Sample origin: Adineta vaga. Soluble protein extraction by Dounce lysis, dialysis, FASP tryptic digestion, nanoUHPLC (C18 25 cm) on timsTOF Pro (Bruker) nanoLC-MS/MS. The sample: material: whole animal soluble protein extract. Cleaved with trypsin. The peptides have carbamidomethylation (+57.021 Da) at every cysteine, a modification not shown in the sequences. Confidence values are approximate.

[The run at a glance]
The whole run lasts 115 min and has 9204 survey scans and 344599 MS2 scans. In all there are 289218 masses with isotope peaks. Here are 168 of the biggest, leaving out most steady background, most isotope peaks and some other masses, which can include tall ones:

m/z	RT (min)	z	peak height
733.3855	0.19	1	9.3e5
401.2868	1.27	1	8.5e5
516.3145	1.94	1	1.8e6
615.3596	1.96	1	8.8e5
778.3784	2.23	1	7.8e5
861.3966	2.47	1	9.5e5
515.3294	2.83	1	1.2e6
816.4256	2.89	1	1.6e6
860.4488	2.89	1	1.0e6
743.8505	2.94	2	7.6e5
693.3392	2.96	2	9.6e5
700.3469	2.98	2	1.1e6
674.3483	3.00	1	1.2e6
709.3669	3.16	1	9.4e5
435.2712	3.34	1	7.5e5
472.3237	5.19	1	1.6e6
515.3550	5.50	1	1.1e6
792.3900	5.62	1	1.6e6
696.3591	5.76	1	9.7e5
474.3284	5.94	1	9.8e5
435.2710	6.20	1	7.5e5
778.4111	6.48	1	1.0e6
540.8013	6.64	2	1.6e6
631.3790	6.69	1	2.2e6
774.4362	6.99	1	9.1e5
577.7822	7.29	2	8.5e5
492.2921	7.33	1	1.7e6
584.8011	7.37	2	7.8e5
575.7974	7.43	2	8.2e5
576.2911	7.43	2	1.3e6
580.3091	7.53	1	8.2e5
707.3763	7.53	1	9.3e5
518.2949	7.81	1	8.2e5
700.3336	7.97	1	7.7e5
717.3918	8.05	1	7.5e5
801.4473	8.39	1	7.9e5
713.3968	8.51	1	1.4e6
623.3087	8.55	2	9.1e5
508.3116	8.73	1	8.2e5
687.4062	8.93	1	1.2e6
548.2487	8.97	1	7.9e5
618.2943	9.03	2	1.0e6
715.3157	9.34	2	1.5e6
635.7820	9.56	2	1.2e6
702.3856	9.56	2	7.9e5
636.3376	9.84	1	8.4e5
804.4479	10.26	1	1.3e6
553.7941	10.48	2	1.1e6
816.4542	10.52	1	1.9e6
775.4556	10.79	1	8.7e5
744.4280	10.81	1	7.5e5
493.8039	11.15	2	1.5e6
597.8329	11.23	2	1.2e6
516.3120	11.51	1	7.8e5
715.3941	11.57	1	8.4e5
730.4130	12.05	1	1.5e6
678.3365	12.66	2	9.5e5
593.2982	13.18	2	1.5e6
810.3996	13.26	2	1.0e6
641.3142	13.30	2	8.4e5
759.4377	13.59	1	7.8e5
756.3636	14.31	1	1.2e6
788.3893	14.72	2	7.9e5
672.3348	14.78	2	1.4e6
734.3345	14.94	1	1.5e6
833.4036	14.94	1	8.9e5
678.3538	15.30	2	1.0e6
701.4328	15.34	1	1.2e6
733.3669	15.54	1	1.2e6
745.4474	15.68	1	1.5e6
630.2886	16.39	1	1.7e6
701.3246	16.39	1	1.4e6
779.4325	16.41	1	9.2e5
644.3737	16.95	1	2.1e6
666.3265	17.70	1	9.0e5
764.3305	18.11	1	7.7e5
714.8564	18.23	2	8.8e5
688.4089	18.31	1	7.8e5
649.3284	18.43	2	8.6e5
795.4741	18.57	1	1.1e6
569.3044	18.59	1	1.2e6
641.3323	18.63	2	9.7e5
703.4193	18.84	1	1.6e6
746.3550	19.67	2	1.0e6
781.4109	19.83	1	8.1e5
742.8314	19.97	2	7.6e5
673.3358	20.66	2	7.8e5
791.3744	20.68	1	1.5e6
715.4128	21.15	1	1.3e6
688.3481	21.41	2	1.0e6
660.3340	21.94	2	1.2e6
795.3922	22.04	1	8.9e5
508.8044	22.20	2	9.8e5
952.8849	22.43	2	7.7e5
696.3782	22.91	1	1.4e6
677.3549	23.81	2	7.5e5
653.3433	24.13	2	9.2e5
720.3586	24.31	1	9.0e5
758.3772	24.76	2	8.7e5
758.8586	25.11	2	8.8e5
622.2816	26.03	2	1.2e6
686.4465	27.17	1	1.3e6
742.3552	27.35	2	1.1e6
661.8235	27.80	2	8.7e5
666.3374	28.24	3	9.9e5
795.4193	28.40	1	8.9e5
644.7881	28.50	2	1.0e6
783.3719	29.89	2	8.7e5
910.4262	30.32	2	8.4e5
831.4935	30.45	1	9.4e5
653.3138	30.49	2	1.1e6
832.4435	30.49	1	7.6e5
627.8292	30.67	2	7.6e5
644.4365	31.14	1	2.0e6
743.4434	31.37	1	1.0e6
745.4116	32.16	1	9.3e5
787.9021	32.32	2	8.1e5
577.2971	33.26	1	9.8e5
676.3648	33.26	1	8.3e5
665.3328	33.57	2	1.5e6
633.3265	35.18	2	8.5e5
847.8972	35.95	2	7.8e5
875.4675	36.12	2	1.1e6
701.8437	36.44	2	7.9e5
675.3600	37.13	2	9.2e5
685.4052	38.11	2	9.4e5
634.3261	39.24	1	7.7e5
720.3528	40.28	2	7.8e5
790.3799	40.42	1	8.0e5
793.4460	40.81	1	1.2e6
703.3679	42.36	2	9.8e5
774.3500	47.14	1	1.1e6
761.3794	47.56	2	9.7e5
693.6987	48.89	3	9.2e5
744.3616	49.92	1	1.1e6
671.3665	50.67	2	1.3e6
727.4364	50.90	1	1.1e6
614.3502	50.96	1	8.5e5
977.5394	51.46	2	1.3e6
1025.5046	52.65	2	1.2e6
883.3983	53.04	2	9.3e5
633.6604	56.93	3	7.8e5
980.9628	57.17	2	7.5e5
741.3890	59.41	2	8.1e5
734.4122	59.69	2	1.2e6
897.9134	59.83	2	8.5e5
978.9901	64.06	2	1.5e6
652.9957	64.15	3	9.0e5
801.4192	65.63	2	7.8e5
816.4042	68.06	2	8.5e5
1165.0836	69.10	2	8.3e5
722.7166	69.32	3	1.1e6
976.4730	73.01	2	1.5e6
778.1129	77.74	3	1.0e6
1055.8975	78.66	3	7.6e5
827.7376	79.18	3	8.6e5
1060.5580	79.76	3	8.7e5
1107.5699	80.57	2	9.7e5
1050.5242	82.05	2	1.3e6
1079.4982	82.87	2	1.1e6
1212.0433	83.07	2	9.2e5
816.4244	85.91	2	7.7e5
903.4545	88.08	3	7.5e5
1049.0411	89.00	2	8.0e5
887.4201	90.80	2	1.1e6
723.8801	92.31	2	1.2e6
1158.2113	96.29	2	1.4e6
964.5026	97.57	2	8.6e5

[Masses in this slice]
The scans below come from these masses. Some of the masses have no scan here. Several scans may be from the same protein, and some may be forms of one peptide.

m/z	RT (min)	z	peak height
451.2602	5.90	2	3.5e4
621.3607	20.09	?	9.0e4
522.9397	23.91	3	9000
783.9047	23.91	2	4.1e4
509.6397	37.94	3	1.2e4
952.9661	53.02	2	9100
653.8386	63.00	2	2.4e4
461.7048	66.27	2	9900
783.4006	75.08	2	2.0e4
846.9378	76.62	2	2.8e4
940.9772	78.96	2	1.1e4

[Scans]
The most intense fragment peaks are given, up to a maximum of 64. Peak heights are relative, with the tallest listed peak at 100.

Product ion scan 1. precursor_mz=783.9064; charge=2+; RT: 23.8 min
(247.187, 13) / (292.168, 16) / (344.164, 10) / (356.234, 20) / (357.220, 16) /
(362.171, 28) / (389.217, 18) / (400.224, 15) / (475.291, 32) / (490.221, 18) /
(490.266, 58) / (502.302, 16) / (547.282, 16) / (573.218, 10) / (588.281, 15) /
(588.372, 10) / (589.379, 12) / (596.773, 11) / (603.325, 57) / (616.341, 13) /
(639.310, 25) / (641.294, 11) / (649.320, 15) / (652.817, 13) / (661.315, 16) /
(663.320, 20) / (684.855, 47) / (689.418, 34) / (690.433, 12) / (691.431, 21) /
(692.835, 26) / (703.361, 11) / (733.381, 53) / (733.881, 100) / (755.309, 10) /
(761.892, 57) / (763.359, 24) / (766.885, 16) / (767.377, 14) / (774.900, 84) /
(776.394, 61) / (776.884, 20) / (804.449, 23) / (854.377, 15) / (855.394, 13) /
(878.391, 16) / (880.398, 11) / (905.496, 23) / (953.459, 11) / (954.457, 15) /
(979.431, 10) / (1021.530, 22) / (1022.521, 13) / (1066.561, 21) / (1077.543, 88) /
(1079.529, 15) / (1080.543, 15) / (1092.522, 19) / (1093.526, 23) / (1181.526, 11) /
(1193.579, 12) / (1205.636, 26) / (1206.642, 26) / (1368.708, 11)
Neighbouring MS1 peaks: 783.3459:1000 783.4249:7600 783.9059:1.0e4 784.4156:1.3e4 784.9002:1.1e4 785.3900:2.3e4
Likeliest peptide: TPYKGDTDTITQVK
Certainty: 99%
Fragment ions:
(247.187, 13) (none) / (292.168, 16) (int(YK)) / (344.164, 10) (b3-H2O) / (356.234, 20) (none) / (357.220, 16) (y3-NH3) /
(362.171, 28) (b3) / (389.217, 18) (int(PYK)) / (400.224, 15) (none) / (475.291, 32) (y4) / (490.221, 18) (b9^2+) /
(490.266, 58) (b4) / (502.302, 16) (none) / (547.282, 16) (b5) / (573.218, 10) (none) / (588.281, 15) (b11-H2O^2+) /
(588.372, 10) (y5) / (589.379, 12) (none) / (596.773, 11) (none) / (603.325, 57) (y11^2+) / (616.341, 13) (none) /
(639.310, 25) (none) / (641.294, 11) (none) / (649.320, 15) (none) / (652.817, 13) (none) / (661.315, 16) (b12^2+) /
(663.320, 20) (none) / (684.855, 47) (y12^2+) / (689.418, 34) (y6) / (690.433, 12) (none) / (691.431, 21) (none) /
(692.835, 26) (none) / (703.361, 11) (none) / (733.381, 53) (y13^2+) / (733.881, 100) (none) / (755.309, 10) (none) /
(761.892, 57) (none) / (763.359, 24) (b7) / (766.885, 16) (none) / (767.377, 14) (none) / (774.900, 84) (prec-H2O^2+) /
(776.394, 61) (none) / (776.884, 20) (none) / (804.449, 23) (y7) / (854.377, 15) (none) / (855.394, 13) (none) /
(878.391, 16) (b8) / (880.398, 11) (none) / (905.496, 23) (y8) / (953.459, 11) (none) / (954.457, 15) (none) /
(979.431, 10) (b9) / (1021.530, 22) (none) / (1022.521, 13) (none) / (1066.561, 21) (none) / (1077.543, 88) (y10) /
(1079.529, 15) (none) / (1080.543, 15) (none) / (1092.522, 19) (b10) / (1093.526, 23) (b10 M+1) / (1181.526, 11) (none) /
(1193.579, 12) (b11) / (1205.636, 26) (y11) / (1206.642, 26) (y11 M+1) / (1368.708, 11) (y12)

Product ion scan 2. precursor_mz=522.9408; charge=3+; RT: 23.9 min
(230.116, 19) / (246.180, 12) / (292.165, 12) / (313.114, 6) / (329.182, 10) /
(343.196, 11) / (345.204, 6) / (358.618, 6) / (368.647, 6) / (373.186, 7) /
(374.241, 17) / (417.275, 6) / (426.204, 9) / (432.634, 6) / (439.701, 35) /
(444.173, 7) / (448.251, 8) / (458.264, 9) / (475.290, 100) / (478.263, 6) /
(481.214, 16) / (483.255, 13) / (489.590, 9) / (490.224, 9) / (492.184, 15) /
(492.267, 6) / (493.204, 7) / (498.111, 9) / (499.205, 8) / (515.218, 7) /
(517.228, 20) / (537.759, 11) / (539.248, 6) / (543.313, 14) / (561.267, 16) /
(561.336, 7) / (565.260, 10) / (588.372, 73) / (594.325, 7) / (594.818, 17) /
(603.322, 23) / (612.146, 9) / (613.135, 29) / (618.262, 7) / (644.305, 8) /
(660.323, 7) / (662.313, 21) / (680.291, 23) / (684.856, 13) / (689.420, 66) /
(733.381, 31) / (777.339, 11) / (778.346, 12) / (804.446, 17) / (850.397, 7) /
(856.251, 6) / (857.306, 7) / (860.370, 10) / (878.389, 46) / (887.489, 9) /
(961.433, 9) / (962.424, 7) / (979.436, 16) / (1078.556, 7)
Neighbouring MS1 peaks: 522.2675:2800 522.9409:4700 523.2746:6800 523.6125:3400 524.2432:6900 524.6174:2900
Same neutral mass as scan 1, in a different charge state and at about the same time. The peaks in common include scan 1's b9^2+, y4, y5, y6, y7, y11^2+, y12^2+ and y13^2+.
Likeliest peptide: TPYKGDTDTITQVK
Certainty: 99%
Fragment ions:
(230.116, 19) (int(TQ)) / (246.180, 12) (y2) / (292.165, 12) (int(YK)) / (313.114, 6) (none) / (329.182, 10) (int(TQV)) /
(343.196, 11) (int(ITQ)) / (345.204, 6) (none) / (358.618, 6) (none) / (368.647, 6) (none) / (373.186, 7) (none) /
(374.241, 17) (y3) / (417.275, 6) (none) / (426.204, 9) (none) / (432.634, 6) (none) / (439.701, 35) (b8^2+) /
(444.173, 7) (none) / (448.251, 8) (none) / (458.264, 9) (y4-NH3) / (475.290, 100) (y4) / (478.263, 6) (none) /
(481.214, 16) (b9-H2O^2+) / (483.255, 13) (none) / (489.590, 9) (none) / (490.224, 9) (b9^2+) / (492.184, 15) (none) /
(492.267, 6) (none) / (493.204, 7) (none) / (498.111, 9) (none) / (499.205, 8) (none) / (515.218, 7) (none) /
(517.228, 20) (none) / (537.759, 11) (b10-H2O^2+) / (539.248, 6) (none) / (543.313, 14) (none) / (561.267, 16) (int(PYKGD)) /
(561.336, 7) (none) / (565.260, 10) (none) / (588.372, 73) (y5) / (594.325, 7) (none) / (594.818, 17) (none) /
(603.322, 23) (y11^2+) / (612.146, 9) (none) / (613.135, 29) (none) / (618.262, 7) (none) / (644.305, 8) (b6-H2O) /
(660.323, 7) (none) / (662.313, 21) (b6) / (680.291, 23) (none) / (684.856, 13) (y12^2+) / (689.420, 66) (y6) /
(733.381, 31) (y13^2+) / (777.339, 11) (none) / (778.346, 12) (none) / (804.446, 17) (y7) / (850.397, 7) (a8) /
(856.251, 6) (none) / (857.306, 7) (none) / (860.370, 10) (b8-H2O) / (878.389, 46) (b8) / (887.489, 9) (y8-H2O) /
(961.433, 9) (b9-H2O) / (962.424, 7) (none) / (979.436, 16) (b9) / (1078.556, 7) (none)

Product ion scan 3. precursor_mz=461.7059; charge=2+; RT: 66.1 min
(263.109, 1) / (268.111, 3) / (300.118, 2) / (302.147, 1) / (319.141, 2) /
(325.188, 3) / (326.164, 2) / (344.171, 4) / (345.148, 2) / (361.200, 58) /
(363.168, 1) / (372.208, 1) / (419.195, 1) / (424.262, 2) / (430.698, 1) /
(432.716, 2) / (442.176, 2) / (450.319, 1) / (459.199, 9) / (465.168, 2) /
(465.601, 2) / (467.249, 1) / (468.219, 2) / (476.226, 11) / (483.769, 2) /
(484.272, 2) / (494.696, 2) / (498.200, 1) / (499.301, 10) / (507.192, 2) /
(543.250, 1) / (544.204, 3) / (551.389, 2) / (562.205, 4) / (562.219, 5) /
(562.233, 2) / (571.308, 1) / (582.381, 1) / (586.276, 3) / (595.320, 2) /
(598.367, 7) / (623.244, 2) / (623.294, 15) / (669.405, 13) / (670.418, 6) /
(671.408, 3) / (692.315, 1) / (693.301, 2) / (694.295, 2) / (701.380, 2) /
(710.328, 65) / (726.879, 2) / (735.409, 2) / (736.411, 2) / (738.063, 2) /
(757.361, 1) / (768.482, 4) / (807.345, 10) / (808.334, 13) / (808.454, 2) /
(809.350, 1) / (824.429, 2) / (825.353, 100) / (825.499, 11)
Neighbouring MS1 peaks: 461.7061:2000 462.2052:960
Likeliest peptide: PDSFDWR
Certainty: 99%
Fragment ions:
(263.109, 1) (none) / (268.111, 3) (none) / (300.118, 2) (b3) / (302.147, 1) (none) / (319.141, 2) (none) /
(325.188, 3) (none) / (326.164, 2) (none) / (344.171, 4) (y2-NH3) / (345.148, 2) (none) / (361.200, 58) (y2) /
(363.168, 1) (none) / (372.208, 1) (none) / (419.195, 1) (none) / (424.262, 2) (none) / (430.698, 1) (none) /
(432.716, 2) (none) / (442.176, 2) (none) / (450.319, 1) (none) / (459.199, 9) (y3-NH3) / (465.168, 2) (none) /
(465.601, 2) (none) / (467.249, 1) (none) / (468.219, 2) (none) / (476.226, 11) (y3) / (483.769, 2) (none) /
(484.272, 2) (none) / (494.696, 2) (none) / (498.200, 1) (none) / (499.301, 10) (none) / (507.192, 2) (none) /
(543.250, 1) (none) / (544.204, 3) (b5-H2O) / (551.389, 2) (none) / (562.205, 4) (none) / (562.219, 5) (b5) /
(562.233, 2) (none) / (571.308, 1) (none) / (582.381, 1) (none) / (586.276, 3) (none) / (595.320, 2) (none) /
(598.367, 7) (none) / (623.244, 2) (none) / (623.294, 15) (y4) / (669.405, 13) (none) / (670.418, 6) (none) /
(671.408, 3) (none) / (692.315, 1) (y5-H2O) / (693.301, 2) (y5-NH3) / (694.295, 2) (none) / (701.380, 2) (none) /
(710.328, 65) (y5) / (726.879, 2) (none) / (735.409, 2) (none) / (736.411, 2) (none) / (738.063, 2) (none) /
(757.361, 1) (none) / (768.482, 4) (none) / (807.345, 10) (y6-H2O) / (808.334, 13) (y6-NH3) / (808.454, 2) (none) /
(809.350, 1) (none) / (824.429, 2) (none) / (825.353, 100) (y6) / (825.499, 11) (none)

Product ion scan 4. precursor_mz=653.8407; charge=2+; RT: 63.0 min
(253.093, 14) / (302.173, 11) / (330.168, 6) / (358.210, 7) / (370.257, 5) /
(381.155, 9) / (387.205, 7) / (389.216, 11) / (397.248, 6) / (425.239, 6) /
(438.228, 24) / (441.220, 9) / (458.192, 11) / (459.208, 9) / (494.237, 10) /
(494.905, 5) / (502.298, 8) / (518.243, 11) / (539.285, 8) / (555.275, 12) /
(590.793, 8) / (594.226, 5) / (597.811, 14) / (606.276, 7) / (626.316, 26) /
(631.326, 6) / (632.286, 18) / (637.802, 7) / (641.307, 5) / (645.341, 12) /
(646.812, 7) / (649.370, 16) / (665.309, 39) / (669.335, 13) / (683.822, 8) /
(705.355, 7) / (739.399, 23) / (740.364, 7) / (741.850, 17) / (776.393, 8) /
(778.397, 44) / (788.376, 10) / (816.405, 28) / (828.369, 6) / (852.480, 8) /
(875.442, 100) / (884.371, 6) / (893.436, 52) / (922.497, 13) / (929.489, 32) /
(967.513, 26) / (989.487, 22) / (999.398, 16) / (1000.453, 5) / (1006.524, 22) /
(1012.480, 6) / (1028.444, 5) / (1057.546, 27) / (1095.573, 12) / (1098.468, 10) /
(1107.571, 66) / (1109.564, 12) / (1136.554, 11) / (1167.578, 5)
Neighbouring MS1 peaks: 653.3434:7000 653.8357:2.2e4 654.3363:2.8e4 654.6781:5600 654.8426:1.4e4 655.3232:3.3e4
Likeliest peptide: GIFNPIFCNPK
Certainty: 99%
Fragment ions:
(253.093, 14) (none) / (302.173, 11) (none) / (330.168, 6) (none) / (358.210, 7) (y3) / (370.257, 5) (none) /
(381.155, 9) (none) / (387.205, 7) (none) / (389.216, 11) (none) / (397.248, 6) (none) / (425.239, 6) (none) /
(438.228, 24) (y7^2+) / (441.220, 9) (none) / (458.192, 11) (none) / (459.208, 9) (none) / (494.237, 10) (none) /
(494.905, 5) (none) / (502.298, 8) (none) / (518.243, 11) (y4) / (539.285, 8) (none) / (555.275, 12) (none) /
(590.793, 8) (none) / (594.226, 5) (none) / (597.811, 14) (none) / (606.276, 7) (none) / (626.316, 26) (none) /
(631.326, 6) (none) / (632.286, 18) (int(PIFCN)) / (637.802, 7) (none) / (641.307, 5) (none) / (645.341, 12) (none) /
(646.812, 7) (none) / (649.370, 16) (none) / (665.309, 39) (y5) / (669.335, 13) (none) / (683.822, 8) (none) /
(705.355, 7) (none) / (739.399, 23) (none) / (740.364, 7) (none) / (741.850, 17) (none) / (776.393, 8) (none) /
(778.397, 44) (y6) / (788.376, 10) (none) / (816.405, 28) (none) / (828.369, 6) (none) / (852.480, 8) (none) /
(875.442, 100) (y7) / (884.371, 6) (none) / (893.436, 52) (none) / (922.497, 13) (none) / (929.489, 32) (none) /
(967.513, 26) (none) / (989.487, 22) (y8) / (999.398, 16) (none) / (1000.453, 5) (none) / (1006.524, 22) (none) /
(1012.480, 6) (none) / (1028.444, 5) (none) / (1057.546, 27) (none) / (1095.573, 12) (none) / (1098.468, 10) (none) /
(1107.571, 66) (none) / (1109.564, 12) (none) / (1136.554, 11) (y9) / (1167.578, 5) (none)

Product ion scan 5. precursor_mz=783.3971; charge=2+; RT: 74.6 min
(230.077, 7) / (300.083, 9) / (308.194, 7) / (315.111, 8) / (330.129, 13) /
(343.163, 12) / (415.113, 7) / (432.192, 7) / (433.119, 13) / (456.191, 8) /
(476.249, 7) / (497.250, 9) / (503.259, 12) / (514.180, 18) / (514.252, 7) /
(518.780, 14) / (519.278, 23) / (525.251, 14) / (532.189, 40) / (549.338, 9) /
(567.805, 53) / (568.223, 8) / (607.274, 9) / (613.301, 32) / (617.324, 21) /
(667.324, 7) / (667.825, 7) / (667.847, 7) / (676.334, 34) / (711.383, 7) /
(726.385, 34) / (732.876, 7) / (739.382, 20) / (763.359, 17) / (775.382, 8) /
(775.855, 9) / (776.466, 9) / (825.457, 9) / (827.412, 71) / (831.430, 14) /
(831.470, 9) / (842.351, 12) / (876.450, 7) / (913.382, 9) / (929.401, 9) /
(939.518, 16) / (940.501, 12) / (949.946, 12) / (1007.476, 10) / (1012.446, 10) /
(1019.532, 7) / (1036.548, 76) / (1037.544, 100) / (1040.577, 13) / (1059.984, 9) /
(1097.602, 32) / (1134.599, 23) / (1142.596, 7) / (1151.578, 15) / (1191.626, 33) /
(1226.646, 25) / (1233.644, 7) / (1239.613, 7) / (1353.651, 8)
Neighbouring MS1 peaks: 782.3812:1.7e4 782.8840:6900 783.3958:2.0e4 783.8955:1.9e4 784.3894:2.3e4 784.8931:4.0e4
Likeliest peptide: TLCGPPIPFCYIK
Certainty: 99%
Fragment ions:
(230.077, 7) (none) / (300.083, 9) (none) / (308.194, 7) (none) / (315.111, 8) (int(CGP)) / (330.129, 13) (none) /
(343.163, 12) (none) / (415.113, 7) (none) / (432.192, 7) (b4) / (433.119, 13) (none) / (456.191, 8) (none) /
(476.249, 7) (none) / (497.250, 9) (none) / (503.259, 12) (none) / (514.180, 18) (none) / (514.252, 7) (none) /
(518.780, 14) (none) / (519.278, 23) (y8^2+) / (525.251, 14) (none) / (532.189, 40) (none) / (549.338, 9) (none) /
(567.805, 53) (y9^2+) / (568.223, 8) (int(PFCY)) / (607.274, 9) (none) / (613.301, 32) (none) / (617.324, 21) (none) /
(667.324, 7) (none) / (667.825, 7) (y11-NH3^2+) / (667.847, 7) (none) / (676.334, 34) (y11^2+) / (711.383, 7) (a7) /
(726.385, 34) (none) / (732.876, 7) (y12^2+) / (739.382, 20) (b7) / (763.359, 17) (none) / (775.382, 8) (none) /
(775.855, 9) (none) / (776.466, 9) (none) / (825.457, 9) (none) / (827.412, 71) (y6) / (831.430, 14) (none) /
(831.470, 9) (none) / (842.351, 12) (none) / (876.450, 7) (none) / (913.382, 9) (none) / (929.401, 9) (none) /
(939.518, 16) (none) / (940.501, 12) (y7) / (949.946, 12) (none) / (1007.476, 10) (none) / (1012.446, 10) (none) /
(1019.532, 7) (none) / (1036.548, 76) (none) / (1037.544, 100) (y8) / (1040.577, 13) (none) / (1059.984, 9) (none) /
(1097.602, 32) (none) / (1134.599, 23) (y9) / (1142.596, 7) (none) / (1151.578, 15) (none) / (1191.626, 33) (y10) /
(1226.646, 25) (none) / (1233.644, 7) (none) / (1239.613, 7) (none) / (1353.651, 8) (none)

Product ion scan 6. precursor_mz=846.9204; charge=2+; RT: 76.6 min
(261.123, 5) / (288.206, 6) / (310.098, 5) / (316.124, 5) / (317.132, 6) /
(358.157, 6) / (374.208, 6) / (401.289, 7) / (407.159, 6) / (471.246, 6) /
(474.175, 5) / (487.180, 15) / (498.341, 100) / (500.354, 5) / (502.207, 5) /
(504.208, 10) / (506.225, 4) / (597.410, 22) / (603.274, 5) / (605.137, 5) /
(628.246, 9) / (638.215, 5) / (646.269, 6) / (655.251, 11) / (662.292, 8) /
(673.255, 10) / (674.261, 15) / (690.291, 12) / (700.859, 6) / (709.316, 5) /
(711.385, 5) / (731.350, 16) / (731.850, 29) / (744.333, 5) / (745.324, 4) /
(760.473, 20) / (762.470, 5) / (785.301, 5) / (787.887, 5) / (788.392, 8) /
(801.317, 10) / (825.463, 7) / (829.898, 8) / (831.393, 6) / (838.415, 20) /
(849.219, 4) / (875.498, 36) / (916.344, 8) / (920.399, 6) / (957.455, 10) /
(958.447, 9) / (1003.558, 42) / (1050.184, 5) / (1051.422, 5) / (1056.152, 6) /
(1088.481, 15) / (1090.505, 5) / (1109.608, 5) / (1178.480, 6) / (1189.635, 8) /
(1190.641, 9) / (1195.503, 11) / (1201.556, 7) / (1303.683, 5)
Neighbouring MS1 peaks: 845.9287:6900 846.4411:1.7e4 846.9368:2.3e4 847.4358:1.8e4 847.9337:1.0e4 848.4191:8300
Likeliest peptide: STSNNWQDYVPLLR
Certainty: 99%
Fragment ions:
(261.123, 5) (none) / (288.206, 6) (y2) / (310.098, 5) (none) / (316.124, 5) (int(SNN)) / (317.132, 6) (none) /
(358.157, 6) (none) / (374.208, 6) (none) / (401.289, 7) (y3) / (407.159, 6) (int(QDY)) / (471.246, 6) (none) /
(474.175, 5) (none) / (487.180, 15) (b5-NH3) / (498.341, 100) (y4) / (500.354, 5) (none) / (502.207, 5) (int(SNNW)) /
(504.208, 10) (b5) / (506.225, 4) (int(QDYV)) / (597.410, 22) (y5) / (603.274, 5) (none) / (605.137, 5) (none) /
(628.246, 9) (none) / (638.215, 5) (none) / (646.269, 6) (none) / (655.251, 11) (none) / (662.292, 8) (a6) /
(673.255, 10) (b6-NH3) / (674.261, 15) (none) / (690.291, 12) (b6) / (700.859, 6) (y11-NH3^2+) / (709.316, 5) (none) /
(711.385, 5) (none) / (731.350, 16) (none) / (731.850, 29) (none) / (744.333, 5) (none) / (745.324, 4) (none) /
(760.473, 20) (y6) / (762.470, 5) (none) / (785.301, 5) (none) / (787.887, 5) (none) / (788.392, 8) (none) /
(801.317, 10) (b7-NH3) / (825.463, 7) (none) / (829.898, 8) (none) / (831.393, 6) (none) / (838.415, 20) (prec-NH3^2+) /
(849.219, 4) (none) / (875.498, 36) (y7) / (916.344, 8) (b8-NH3) / (920.399, 6) (none) / (957.455, 10) (none) /
(958.447, 9) (none) / (1003.558, 42) (y8) / (1050.184, 5) (none) / (1051.422, 5) (none) / (1056.152, 6) (none) /
(1088.481, 15) (none) / (1090.505, 5) (none) / (1109.608, 5) (none) / (1178.480, 6) (b10-NH3) / (1189.635, 8) (y9) /
(1190.641, 9) (y9 M+1) / (1195.503, 11) (b10) / (1201.556, 7) (none) / (1303.683, 5) (y10)

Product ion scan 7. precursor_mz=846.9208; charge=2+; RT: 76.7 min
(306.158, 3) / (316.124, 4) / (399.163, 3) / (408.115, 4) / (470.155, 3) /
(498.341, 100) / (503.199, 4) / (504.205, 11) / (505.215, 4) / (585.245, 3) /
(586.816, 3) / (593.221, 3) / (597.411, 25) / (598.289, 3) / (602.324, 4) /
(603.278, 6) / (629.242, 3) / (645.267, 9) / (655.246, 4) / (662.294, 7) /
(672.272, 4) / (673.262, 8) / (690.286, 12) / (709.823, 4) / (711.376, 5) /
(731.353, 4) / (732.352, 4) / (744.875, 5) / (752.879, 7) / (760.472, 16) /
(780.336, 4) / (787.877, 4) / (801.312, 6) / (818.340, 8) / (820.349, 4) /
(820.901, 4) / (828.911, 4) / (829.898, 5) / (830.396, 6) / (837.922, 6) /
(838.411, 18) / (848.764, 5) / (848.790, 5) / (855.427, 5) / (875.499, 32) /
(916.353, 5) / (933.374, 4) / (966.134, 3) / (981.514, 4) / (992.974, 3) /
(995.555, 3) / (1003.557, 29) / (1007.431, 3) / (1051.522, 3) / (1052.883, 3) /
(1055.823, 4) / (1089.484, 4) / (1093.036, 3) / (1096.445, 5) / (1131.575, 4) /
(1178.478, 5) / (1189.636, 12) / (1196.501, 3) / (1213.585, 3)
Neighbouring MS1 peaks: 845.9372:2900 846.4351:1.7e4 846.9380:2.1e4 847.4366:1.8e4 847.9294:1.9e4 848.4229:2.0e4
Same precursor as scan 6 and at about the same time. The peaks in common include that scan's b5, b6, y4, y5, y6, y7, y8 and y9.
Likeliest peptide: STSNNWQDYVPLLR
Certainty: 99%
Fragment ions:
(306.158, 3) (none) / (316.124, 4) (int(SNN)) / (399.163, 3) (none) / (408.115, 4) (none) / (470.155, 3) (none) /
(498.341, 100) (y4) / (503.199, 4) (none) / (504.205, 11) (b5) / (505.215, 4) (none) / (585.245, 3) (none) /
(586.816, 3) (y9-NH3^2+) / (593.221, 3) (none) / (597.411, 25) (y5) / (598.289, 3) (none) / (602.324, 4) (none) /
(603.278, 6) (none) / (629.242, 3) (none) / (645.267, 9) (none) / (655.246, 4) (none) / (662.294, 7) (a6) /
(672.272, 4) (b6-H2O) / (673.262, 8) (b6-NH3) / (690.286, 12) (b6) / (709.823, 4) (none) / (711.376, 5) (none) /
(731.353, 4) (none) / (732.352, 4) (none) / (744.875, 5) (none) / (752.879, 7) (y12^2+) / (760.472, 16) (y6) /
(780.336, 4) (none) / (787.877, 4) (none) / (801.312, 6) (b7-NH3) / (818.340, 8) (b7) / (820.349, 4) (none) /
(820.901, 4) (none) / (828.911, 4) (none) / (829.898, 5) (none) / (830.396, 6) (none) / (837.922, 6) (prec-H2O^2+) /
(838.411, 18) (prec-NH3^2+) / (848.764, 5) (none) / (848.790, 5) (none) / (855.427, 5) (none) / (875.499, 32) (y7) /
(916.353, 5) (b8-NH3) / (933.374, 4) (b8) / (966.134, 3) (none) / (981.514, 4) (none) / (992.974, 3) (none) /
(995.555, 3) (none) / (1003.557, 29) (y8) / (1007.431, 3) (none) / (1051.522, 3) (none) / (1052.883, 3) (none) /
(1055.823, 4) (none) / (1089.484, 4) (none) / (1093.036, 3) (none) / (1096.445, 5) (b9) / (1131.575, 4) (none) /
(1178.478, 5) (b10-NH3) / (1189.636, 12) (y9) / (1196.501, 3) (none) / (1213.585, 3) (none)

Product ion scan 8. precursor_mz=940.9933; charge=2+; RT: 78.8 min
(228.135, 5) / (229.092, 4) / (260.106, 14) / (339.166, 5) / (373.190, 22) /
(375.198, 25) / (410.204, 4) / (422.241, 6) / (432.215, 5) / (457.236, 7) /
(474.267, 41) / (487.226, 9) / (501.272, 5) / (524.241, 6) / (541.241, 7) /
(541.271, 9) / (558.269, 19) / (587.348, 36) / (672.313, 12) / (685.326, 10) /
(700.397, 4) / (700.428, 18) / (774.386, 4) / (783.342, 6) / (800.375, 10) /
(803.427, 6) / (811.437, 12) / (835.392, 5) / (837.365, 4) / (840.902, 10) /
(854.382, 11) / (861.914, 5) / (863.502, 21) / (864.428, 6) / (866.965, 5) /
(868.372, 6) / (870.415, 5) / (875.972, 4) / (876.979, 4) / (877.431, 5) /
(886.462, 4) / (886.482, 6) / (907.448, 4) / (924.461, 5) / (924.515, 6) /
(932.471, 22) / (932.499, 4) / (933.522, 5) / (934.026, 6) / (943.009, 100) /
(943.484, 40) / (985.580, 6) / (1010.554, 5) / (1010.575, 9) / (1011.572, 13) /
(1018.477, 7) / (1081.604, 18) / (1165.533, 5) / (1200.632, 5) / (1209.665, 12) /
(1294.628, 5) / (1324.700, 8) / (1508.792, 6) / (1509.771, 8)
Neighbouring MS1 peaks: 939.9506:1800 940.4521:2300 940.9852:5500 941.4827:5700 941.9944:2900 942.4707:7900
Likeliest peptide: MQLNANQAFYLLVNNK
Certainty: 99%
Fragment ions:
(228.135, 5) (int(LN)) / (229.092, 4) (int(NN)) / (260.106, 14) (b2) / (339.166, 5) (none) / (373.190, 22) (b3) /
(375.198, 25) (y3) / (410.204, 4) (none) / (422.241, 6) (none) / (432.215, 5) (none) / (457.236, 7) (y4-NH3) /
(474.267, 41) (y4) / (487.226, 9) (b4) / (501.272, 5) (none) / (524.241, 6) (none) / (541.241, 7) (b5-NH3) /
(541.271, 9) (none) / (558.269, 19) (b5) / (587.348, 36) (y5) / (672.313, 12) (b6) / (685.326, 10) (none) /
(700.397, 4) (none) / (700.428, 18) (y6) / (774.386, 4) (none) / (783.342, 6) (b7-NH3) / (800.375, 10) (b7) /
(803.427, 6) (none) / (811.437, 12) (y14^2+) / (835.392, 5) (none) / (837.365, 4) (none) / (840.902, 10) (none) /
(854.382, 11) (b8-NH3) / (861.914, 5) (none) / (863.502, 21) (y7) / (864.428, 6) (none) / (866.965, 5) (y15-NH3^2+) /
(868.372, 6) (none) / (870.415, 5) (none) / (875.972, 4) (none) / (876.979, 4) (none) / (877.431, 5) (none) /
(886.462, 4) (none) / (886.482, 6) (none) / (907.448, 4) (none) / (924.461, 5) (none) / (924.515, 6) (none) /
(932.471, 22) (prec-NH3^2+) / (932.499, 4) (none) / (933.522, 5) (none) / (934.026, 6) (none) / (943.009, 100) (none) /
(943.484, 40) (none) / (985.580, 6) (none) / (1010.554, 5) (none) / (1010.575, 9) (y8) / (1011.572, 13) (none) /
(1018.477, 7) (b9) / (1081.604, 18) (y9) / (1165.533, 5) (none) / (1200.632, 5) (none) / (1209.665, 12) (y10) /
(1294.628, 5) (b11) / (1324.700, 8) (none) / (1508.792, 6) (y13) / (1509.771, 8) (none)

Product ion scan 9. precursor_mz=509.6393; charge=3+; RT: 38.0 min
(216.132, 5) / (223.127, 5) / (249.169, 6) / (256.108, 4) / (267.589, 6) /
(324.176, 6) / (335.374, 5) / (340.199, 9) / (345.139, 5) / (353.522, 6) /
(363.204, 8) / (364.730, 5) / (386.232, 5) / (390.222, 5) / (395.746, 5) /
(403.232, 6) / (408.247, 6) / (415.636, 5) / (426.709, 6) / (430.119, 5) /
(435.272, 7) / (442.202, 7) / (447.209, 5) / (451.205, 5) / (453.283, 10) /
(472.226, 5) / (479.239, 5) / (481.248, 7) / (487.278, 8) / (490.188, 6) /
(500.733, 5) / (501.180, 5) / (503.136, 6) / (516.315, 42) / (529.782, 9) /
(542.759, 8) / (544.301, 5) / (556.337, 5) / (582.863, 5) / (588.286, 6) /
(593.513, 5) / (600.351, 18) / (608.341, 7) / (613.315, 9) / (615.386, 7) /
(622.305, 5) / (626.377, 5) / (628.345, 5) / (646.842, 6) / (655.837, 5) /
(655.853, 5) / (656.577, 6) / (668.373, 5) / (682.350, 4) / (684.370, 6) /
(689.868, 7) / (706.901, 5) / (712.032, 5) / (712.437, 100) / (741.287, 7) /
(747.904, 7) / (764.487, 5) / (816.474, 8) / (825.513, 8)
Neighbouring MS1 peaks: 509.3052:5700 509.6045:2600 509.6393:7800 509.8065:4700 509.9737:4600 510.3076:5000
Likeliest peptide: SKFPNKIPVIVER
Certainty: 99%
Fragment ions:
(216.132, 5) (b2) / (223.127, 5) (none) / (249.169, 6) (none) / (256.108, 4) (none) / (267.589, 6) (none) /
(324.176, 6) (none) / (335.374, 5) (none) / (340.199, 9) (int(PNK)) / (345.139, 5) (none) / (353.522, 6) (none) /
(363.204, 8) (b3) / (364.730, 5) (none) / (386.232, 5) (none) / (390.222, 5) (none) / (395.746, 5) (none) /
(403.232, 6) (y3) / (408.247, 6) (b7^2+) / (415.636, 5) (none) / (426.709, 6) (none) / (430.119, 5) (none) /
(435.272, 7) (none) / (442.202, 7) (none) / (447.209, 5) (none) / (451.205, 5) (none) / (453.283, 10) (int(PNKI)) /
(472.226, 5) (none) / (479.239, 5) (none) / (481.248, 7) (none) / (487.278, 8) (none) / (490.188, 6) (none) /
(500.733, 5) (none) / (501.180, 5) (none) / (503.136, 6) (none) / (516.315, 42) (y4) / (529.782, 9) (none) /
(542.759, 8) (none) / (544.301, 5) (none) / (556.337, 5) (none) / (582.863, 5) (y10^2+) / (588.286, 6) (none) /
(593.513, 5) (none) / (600.351, 18) (none) / (608.341, 7) (none) / (613.315, 9) (none) / (615.386, 7) (y5) /
(622.305, 5) (none) / (626.377, 5) (none) / (628.345, 5) (none) / (646.842, 6) (none) / (655.837, 5) (none) /
(655.853, 5) (none) / (656.577, 6) (none) / (668.373, 5) (none) / (682.350, 4) (none) / (684.370, 6) (none) /
(689.868, 7) (none) / (706.901, 5) (none) / (712.032, 5) (none) / (712.437, 100) (y6) / (741.287, 7) (none) /
(747.904, 7) (none) / (764.487, 5) (none) / (816.474, 8) (none) / (825.513, 8) (y7)

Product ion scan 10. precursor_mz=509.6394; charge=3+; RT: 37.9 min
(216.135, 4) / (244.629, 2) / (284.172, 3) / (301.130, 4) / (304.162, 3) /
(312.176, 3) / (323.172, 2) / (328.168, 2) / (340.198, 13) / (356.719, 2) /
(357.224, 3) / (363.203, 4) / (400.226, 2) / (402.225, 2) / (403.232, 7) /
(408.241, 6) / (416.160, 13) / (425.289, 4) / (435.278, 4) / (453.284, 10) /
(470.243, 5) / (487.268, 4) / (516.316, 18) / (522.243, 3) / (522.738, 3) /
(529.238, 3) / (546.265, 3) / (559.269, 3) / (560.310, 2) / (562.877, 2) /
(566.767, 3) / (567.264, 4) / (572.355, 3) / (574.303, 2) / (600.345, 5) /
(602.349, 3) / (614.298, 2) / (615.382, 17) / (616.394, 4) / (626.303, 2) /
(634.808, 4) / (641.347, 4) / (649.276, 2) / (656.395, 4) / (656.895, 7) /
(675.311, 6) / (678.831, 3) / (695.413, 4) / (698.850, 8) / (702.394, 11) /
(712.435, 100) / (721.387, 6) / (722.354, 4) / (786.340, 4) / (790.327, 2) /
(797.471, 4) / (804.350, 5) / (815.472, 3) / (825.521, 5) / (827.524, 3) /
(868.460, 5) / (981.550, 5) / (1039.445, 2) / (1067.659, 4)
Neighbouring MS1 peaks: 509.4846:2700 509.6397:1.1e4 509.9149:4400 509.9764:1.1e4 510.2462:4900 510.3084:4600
The same precursor as scan 9 and at about the same time. Shared peaks include that scan's b2, b3, b7^2+, y3, y4, y5, y6 and y7.
Likeliest peptide: SKFPNKIPVIVER
Certainty: 99%
Fragment ions:
(216.135, 4) (b2) / (244.629, 2) (none) / (284.172, 3) (none) / (301.130, 4) (none) / (304.162, 3) (y2) /
(312.176, 3) (none) / (323.172, 2) (none) / (328.168, 2) (none) / (340.198, 13) (int(PNK)) / (356.719, 2) (y6^2+) /
(357.224, 3) (none) / (363.203, 4) (b3) / (400.226, 2) (none) / (402.225, 2) (none) / (403.232, 7) (y3) /
(408.241, 6) (b7^2+) / (416.160, 13) (none) / (425.289, 4) (none) / (435.278, 4) (none) / (453.284, 10) (int(PNKI)) /
(470.243, 5) (none) / (487.268, 4) (int(KFPN)) / (516.316, 18) (y4) / (522.243, 3) (none) / (522.738, 3) (none) /
(529.238, 3) (none) / (546.265, 3) (none) / (559.269, 3) (none) / (560.310, 2) (none) / (562.877, 2) (none) /
(566.767, 3) (none) / (567.264, 4) (none) / (572.355, 3) (none) / (574.303, 2) (b5) / (600.345, 5) (none) /
(602.349, 3) (none) / (614.298, 2) (none) / (615.382, 17) (y5) / (616.394, 4) (none) / (626.303, 2) (none) /
(634.808, 4) (none) / (641.347, 4) (none) / (649.276, 2) (none) / (656.395, 4) (y11^2+) / (656.895, 7) (y11^2+ M+1) /
(675.311, 6) (none) / (678.831, 3) (none) / (695.413, 4) (y6-NH3) / (698.850, 8) (none) / (702.394, 11) (b6) /
(712.435, 100) (y6) / (721.387, 6) (none) / (722.354, 4) (none) / (786.340, 4) (none) / (790.327, 2) (none) /
(797.471, 4) (b7-H2O) / (804.350, 5) (none) / (815.472, 3) (b7) / (825.521, 5) (y7) / (827.524, 3) (none) /
(868.460, 5) (none) / (981.550, 5) (none) / (1039.445, 2) (none) / (1067.659, 4) (y9)

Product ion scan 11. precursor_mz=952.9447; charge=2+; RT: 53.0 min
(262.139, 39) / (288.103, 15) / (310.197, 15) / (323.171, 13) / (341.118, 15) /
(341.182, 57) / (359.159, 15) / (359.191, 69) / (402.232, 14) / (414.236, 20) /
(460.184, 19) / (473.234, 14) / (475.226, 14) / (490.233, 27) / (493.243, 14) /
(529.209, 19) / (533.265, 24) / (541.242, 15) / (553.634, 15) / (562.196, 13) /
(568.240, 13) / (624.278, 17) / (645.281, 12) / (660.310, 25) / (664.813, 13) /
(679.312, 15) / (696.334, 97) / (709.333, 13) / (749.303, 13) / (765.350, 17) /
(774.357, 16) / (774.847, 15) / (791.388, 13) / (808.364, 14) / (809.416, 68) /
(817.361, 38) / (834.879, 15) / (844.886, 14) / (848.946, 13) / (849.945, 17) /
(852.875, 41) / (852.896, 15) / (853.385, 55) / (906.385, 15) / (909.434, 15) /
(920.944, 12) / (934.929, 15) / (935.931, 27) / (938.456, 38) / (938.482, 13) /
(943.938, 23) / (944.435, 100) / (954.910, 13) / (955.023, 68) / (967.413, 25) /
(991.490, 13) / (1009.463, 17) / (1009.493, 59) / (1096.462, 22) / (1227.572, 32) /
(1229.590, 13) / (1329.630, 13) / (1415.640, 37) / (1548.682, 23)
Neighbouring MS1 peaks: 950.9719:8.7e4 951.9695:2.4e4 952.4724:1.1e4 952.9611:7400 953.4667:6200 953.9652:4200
Likeliest peptide: SIASMSTSMAEIYRDDK
Certainty: 99%
Fragment ions:
(262.139, 39) (y2) / (288.103, 15) (none) / (310.197, 15) (none) / (323.171, 13) (none) / (341.118, 15) (none) /
(341.182, 57) (b4-H2O) / (359.159, 15) (y3-H2O) / (359.191, 69) (b4) / (402.232, 14) (none) / (414.236, 20) (none) /
(460.184, 19) (none) / (473.234, 14) (none) / (475.226, 14) (none) / (490.233, 27) (b5) / (493.243, 14) (none) /
(529.209, 19) (none) / (533.265, 24) (y4) / (541.242, 15) (none) / (553.634, 15) (none) / (562.196, 13) (none) /
(568.240, 13) (none) / (624.278, 17) (none) / (645.281, 12) (none) / (660.310, 25) (b7-H2O) / (664.813, 13) (y11^2+) /
(679.312, 15) (y5-NH3) / (696.334, 97) (y5) / (709.333, 13) (none) / (749.303, 13) (none) / (765.350, 17) (b8) /
(774.357, 16) (none) / (774.847, 15) (none) / (791.388, 13) (none) / (808.364, 14) (y14-H2O^2+) / (809.416, 68) (y6) /
(817.361, 38) (y14^2+) / (834.879, 15) (none) / (844.886, 14) (none) / (848.946, 13) (none) / (849.945, 17) (none) /
(852.875, 41) (y15^2+) / (852.896, 15) (none) / (853.385, 55) (none) / (906.385, 15) (none) / (909.434, 15) (y16^2+) /
(920.944, 12) (none) / (934.929, 15) (none) / (935.931, 27) (none) / (938.456, 38) (y7) / (938.482, 13) (none) /
(943.938, 23) (prec-H2O^2+) / (944.435, 100) (prec-NH3^2+) / (954.910, 13) (none) / (955.023, 68) (none) / (967.413, 25) (b10) /
(991.490, 13) (y8-H2O) / (1009.463, 17) (none) / (1009.493, 59) (y8) / (1096.462, 22) (b11) / (1227.572, 32) (y10) /
(1229.590, 13) (none) / (1329.630, 13) (none) / (1415.640, 37) (y12) / (1548.682, 23) (none)

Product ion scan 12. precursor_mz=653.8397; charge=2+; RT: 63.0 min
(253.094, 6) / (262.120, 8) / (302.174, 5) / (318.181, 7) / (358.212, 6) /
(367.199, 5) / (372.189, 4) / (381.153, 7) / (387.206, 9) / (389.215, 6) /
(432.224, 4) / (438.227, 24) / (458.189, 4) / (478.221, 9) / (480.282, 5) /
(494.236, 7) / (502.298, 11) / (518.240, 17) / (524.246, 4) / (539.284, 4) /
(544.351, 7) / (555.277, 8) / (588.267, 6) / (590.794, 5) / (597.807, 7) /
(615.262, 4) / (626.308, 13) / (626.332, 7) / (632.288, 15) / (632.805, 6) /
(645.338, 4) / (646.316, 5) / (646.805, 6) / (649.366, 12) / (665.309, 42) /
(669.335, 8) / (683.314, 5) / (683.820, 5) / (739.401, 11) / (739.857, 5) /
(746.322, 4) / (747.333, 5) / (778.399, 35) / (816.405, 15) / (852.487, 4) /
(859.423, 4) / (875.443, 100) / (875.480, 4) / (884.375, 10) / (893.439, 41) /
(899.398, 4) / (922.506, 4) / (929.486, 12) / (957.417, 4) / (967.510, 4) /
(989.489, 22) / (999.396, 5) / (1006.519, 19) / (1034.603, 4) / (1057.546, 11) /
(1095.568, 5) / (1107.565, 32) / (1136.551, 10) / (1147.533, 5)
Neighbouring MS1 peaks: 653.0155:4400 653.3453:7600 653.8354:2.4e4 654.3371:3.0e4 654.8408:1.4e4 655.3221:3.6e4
Same precursor as scan 4 and at about the same time. Shared peaks include that scan's y3, y4, y5, y6, y7, y7^2+, y8 and y9.
Likeliest peptide: GIFNPIFCNPK
Certainty: 99%
Fragment ions:
(253.094, 6) (none) / (262.120, 8) (none) / (302.174, 5) (none) / (318.181, 7) (b3) / (358.212, 6) (y3) /
(367.199, 5) (none) / (372.189, 4) (none) / (381.153, 7) (none) / (387.206, 9) (none) / (389.215, 6) (none) /
(432.224, 4) (b4) / (438.227, 24) (y7^2+) / (458.189, 4) (none) / (478.221, 9) (none) / (480.282, 5) (none) /
(494.236, 7) (none) / (502.298, 11) (none) / (518.240, 17) (y4) / (524.246, 4) (none) / (539.284, 4) (none) /
(544.351, 7) (none) / (555.277, 8) (none) / (588.267, 6) (none) / (590.794, 5) (none) / (597.807, 7) (none) /
(615.262, 4) (none) / (626.308, 13) (none) / (626.332, 7) (none) / (632.288, 15) (int(PIFCN)) / (632.805, 6) (none) /
(645.338, 4) (none) / (646.316, 5) (none) / (646.805, 6) (none) / (649.366, 12) (none) / (665.309, 42) (y5) /
(669.335, 8) (none) / (683.314, 5) (none) / (683.820, 5) (none) / (739.401, 11) (none) / (739.857, 5) (none) /
(746.322, 4) (none) / (747.333, 5) (none) / (778.399, 35) (y6) / (816.405, 15) (none) / (852.487, 4) (none) /
(859.423, 4) (none) / (875.443, 100) (y7) / (875.480, 4) (none) / (884.375, 10) (none) / (893.439, 41) (none) /
(899.398, 4) (none) / (922.506, 4) (none) / (929.486, 12) (none) / (957.417, 4) (none) / (967.510, 4) (none) /
(989.489, 22) (y8) / (999.396, 5) (none) / (1006.519, 19) (none) / (1034.603, 4) (none) / (1057.546, 11) (none) /
(1095.568, 5) (none) / (1107.565, 32) (none) / (1136.551, 10) (y9) / (1147.533, 5) (none)

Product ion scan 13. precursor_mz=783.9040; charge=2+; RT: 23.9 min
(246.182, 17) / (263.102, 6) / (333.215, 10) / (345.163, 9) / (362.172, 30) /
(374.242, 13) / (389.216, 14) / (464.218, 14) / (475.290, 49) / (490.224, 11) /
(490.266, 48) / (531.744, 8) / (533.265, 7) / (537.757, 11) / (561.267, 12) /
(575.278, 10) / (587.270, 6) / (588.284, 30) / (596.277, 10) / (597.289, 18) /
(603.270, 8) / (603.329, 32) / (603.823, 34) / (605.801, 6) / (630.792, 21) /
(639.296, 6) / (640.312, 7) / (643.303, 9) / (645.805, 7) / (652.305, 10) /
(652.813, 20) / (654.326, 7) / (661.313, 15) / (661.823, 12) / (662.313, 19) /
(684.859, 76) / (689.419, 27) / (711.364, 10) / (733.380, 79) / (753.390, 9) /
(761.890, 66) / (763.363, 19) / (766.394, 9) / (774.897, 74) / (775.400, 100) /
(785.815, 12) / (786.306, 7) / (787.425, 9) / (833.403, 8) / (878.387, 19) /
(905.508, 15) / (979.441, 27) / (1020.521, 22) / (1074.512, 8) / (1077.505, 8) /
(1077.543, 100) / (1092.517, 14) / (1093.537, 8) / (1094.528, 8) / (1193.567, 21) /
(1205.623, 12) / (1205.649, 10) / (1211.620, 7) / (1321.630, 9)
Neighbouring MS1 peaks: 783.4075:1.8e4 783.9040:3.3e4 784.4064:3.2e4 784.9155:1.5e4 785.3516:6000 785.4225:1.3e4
The same precursor as scan 1 and at about the same time. Recurring here: that scan's y4, y6, y8, y10, y11, y11^2+, y12^2+ and y13^2+.
Likeliest peptide: TPYKGDTDTITQVK
Certainty: 99%
Fragment ions:
(246.182, 17) (y2) / (263.102, 6) (none) / (333.215, 10) (none) / (345.163, 9) (none) / (362.172, 30) (b3) /
(374.242, 13) (y3) / (389.216, 14) (int(PYK)) / (464.218, 14) (int(YKGD)) / (475.290, 49) (y4) / (490.224, 11) (b9^2+) /
(490.266, 48) (b4) / (531.744, 8) (none) / (533.265, 7) (none) / (537.757, 11) (b10-H2O^2+) / (561.267, 12) (int(PYKGD)) /
(575.278, 10) (none) / (587.270, 6) (none) / (588.284, 30) (b11-H2O^2+) / (596.277, 10) (none) / (597.289, 18) (b11^2+) /
(603.270, 8) (none) / (603.329, 32) (y11^2+) / (603.823, 34) (none) / (605.801, 6) (none) / (630.792, 21) (none) /
(639.296, 6) (none) / (640.312, 7) (none) / (643.303, 9) (none) / (645.805, 7) (none) / (652.305, 10) (b12-H2O^2+) /
(652.813, 20) (b12-NH3^2+) / (654.326, 7) (none) / (661.313, 15) (b12^2+) / (661.823, 12) (none) / (662.313, 19) (b6) /
(684.859, 76) (y12^2+) / (689.419, 27) (y6) / (711.364, 10) (none) / (733.380, 79) (y13^2+) / (753.390, 9) (none) /
(761.890, 66) (none) / (763.363, 19) (b7) / (766.394, 9) (none) / (774.897, 74) (prec-H2O^2+) / (775.400, 100) (prec-NH3^2+) /
(785.815, 12) (none) / (786.306, 7) (none) / (787.425, 9) (y7-NH3) / (833.403, 8) (none) / (878.387, 19) (b8) /
(905.508, 15) (y8) / (979.441, 27) (b9) / (1020.521, 22) (y9) / (1074.512, 8) (b10-H2O) / (1077.505, 8) (none) /
(1077.543, 100) (y10) / (1092.517, 14) (b10) / (1093.537, 8) (none) / (1094.528, 8) (none) / (1193.567, 21) (b11) /
(1205.623, 12) (none) / (1205.649, 10) (y11) / (1211.620, 7) (none) / (1321.630, 9) (b12)

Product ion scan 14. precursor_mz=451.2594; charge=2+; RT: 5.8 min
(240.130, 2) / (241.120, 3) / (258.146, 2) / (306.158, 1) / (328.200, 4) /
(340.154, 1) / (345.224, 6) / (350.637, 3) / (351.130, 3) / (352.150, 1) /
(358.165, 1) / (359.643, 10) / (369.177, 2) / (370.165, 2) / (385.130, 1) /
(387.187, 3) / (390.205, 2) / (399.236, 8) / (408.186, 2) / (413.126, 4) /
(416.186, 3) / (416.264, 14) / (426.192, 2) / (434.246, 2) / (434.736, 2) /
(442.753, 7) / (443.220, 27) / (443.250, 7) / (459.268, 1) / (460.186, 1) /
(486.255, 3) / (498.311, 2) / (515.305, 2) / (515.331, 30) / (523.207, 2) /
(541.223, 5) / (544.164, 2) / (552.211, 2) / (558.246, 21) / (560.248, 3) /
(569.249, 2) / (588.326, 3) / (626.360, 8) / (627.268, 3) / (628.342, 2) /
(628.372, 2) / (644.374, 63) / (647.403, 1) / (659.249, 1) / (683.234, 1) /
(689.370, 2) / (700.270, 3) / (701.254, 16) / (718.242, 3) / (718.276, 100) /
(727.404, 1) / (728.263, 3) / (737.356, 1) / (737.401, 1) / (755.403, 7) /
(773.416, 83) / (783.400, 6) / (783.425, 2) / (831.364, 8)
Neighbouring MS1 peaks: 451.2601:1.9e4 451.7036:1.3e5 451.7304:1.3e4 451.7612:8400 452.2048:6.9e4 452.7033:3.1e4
Likeliest peptide: KEEVAGIR
Certainty: 95%
Fragment ions:
(240.130, 2) (b2-H2O) / (241.120, 3) (b2-NH3) / (258.146, 2) (b2) / (306.158, 1) (none) / (328.200, 4) (y3-NH3) /
(340.154, 1) (none) / (345.224, 6) (y3) / (350.637, 3) (none) / (351.130, 3) (none) / (352.150, 1) (none) /
(358.165, 1) (none) / (359.643, 10) (none) / (369.177, 2) (b3-H2O) / (370.165, 2) (b3-NH3) / (385.130, 1) (none) /
(387.187, 3) (b3) / (390.205, 2) (none) / (399.236, 8) (y4-NH3) / (408.186, 2) (none) / (413.126, 4) (none) /
(416.186, 3) (none) / (416.264, 14) (y4) / (426.192, 2) (none) / (434.246, 2) (none) / (434.736, 2) (none) /
(442.753, 7) (prec-NH3^2+) / (443.220, 27) (none) / (443.250, 7) (none) / (459.268, 1) (none) / (460.186, 1) (none) /
(486.255, 3) (b4) / (498.311, 2) (y5-NH3) / (515.305, 2) (none) / (515.331, 30) (y5) / (523.207, 2) (none) /
(541.223, 5) (none) / (544.164, 2) (none) / (552.211, 2) (none) / (558.246, 21) (none) / (560.248, 3) (none) /
(569.249, 2) (none) / (588.326, 3) (none) / (626.360, 8) (y6-H2O) / (627.268, 3) (none) / (628.342, 2) (none) /
(628.372, 2) (none) / (644.374, 63) (y6) / (647.403, 1) (none) / (659.249, 1) (none) / (683.234, 1) (none) /
(689.370, 2) (none) / (700.270, 3) (none) / (701.254, 16) (none) / (718.242, 3) (none) / (718.276, 100) (none) /
(727.404, 1) (b7) / (728.263, 3) (none) / (737.356, 1) (none) / (737.401, 1) (none) / (755.403, 7) (y7-H2O) /
(773.416, 83) (y7) / (783.400, 6) (none) / (783.425, 2) (none) / (831.364, 8) (none)
Looks chimeric with: AICDHMR [z=2] - y2 306.16, y3 443.22, b4 460.19, y4 558.25, y5 718.28, y6 831.36

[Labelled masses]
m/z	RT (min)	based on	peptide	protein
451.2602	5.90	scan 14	KEEVAGIR	Uncharacterized protein (A0A814VA63)
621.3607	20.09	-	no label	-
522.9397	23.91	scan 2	TPYKGDTDTITQVK	Uncharacterized protein (A0A814VA63)
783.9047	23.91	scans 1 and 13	TPYKGDTDTITQVK	Uncharacterized protein (A0A814VA63)
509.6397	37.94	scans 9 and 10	SKFPNKIPVIVER	Uncharacterized protein (A0A814VA63)
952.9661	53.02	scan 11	SIASMSTSMAEIYRDDK	Uncharacterized protein (A0A814VA63)
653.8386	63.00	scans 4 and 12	GIFNPIFCNPK	4-hydroxybenzoate polyprenyltransferase, mitochondrial (A0A814KI87)
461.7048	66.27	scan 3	PDSFDWR	4-hydroxybenzoate polyprenyltransferase, mitochondrial (A0A814KI87)
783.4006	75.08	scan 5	TLCGPPIPFCYIK	a variant or close relative of 4-hydroxybenzoate polyprenyltransferase, mitochondrial (A0A814KI87)
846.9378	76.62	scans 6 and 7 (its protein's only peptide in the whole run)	STSNNWQDYVPLLR	Apple domain-containing protein (A0A813XZC1) (rests on one peptide)
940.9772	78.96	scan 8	MQLNANQAFYLLVNNK	Uncharacterized protein (A0A814VA63)

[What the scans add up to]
- Scans 1, 2, 8, 9, 10, 11, 13 and 14: 5 peptides of Uncharacterized protein (XAT740_LOCUS22860, A0A814VA63, Adineta ricciae). These scans cover residues 22-42, 76-108 and 266-279 of its 362 residues.
- Scans 3, 4, 5 and 12: 3 peptides of 4-hydroxybenzoate polyprenyltransferase, mitochondrial (XAT740_LOCUS15781, A0A814KI87, Adineta ricciae) or of its close relatives.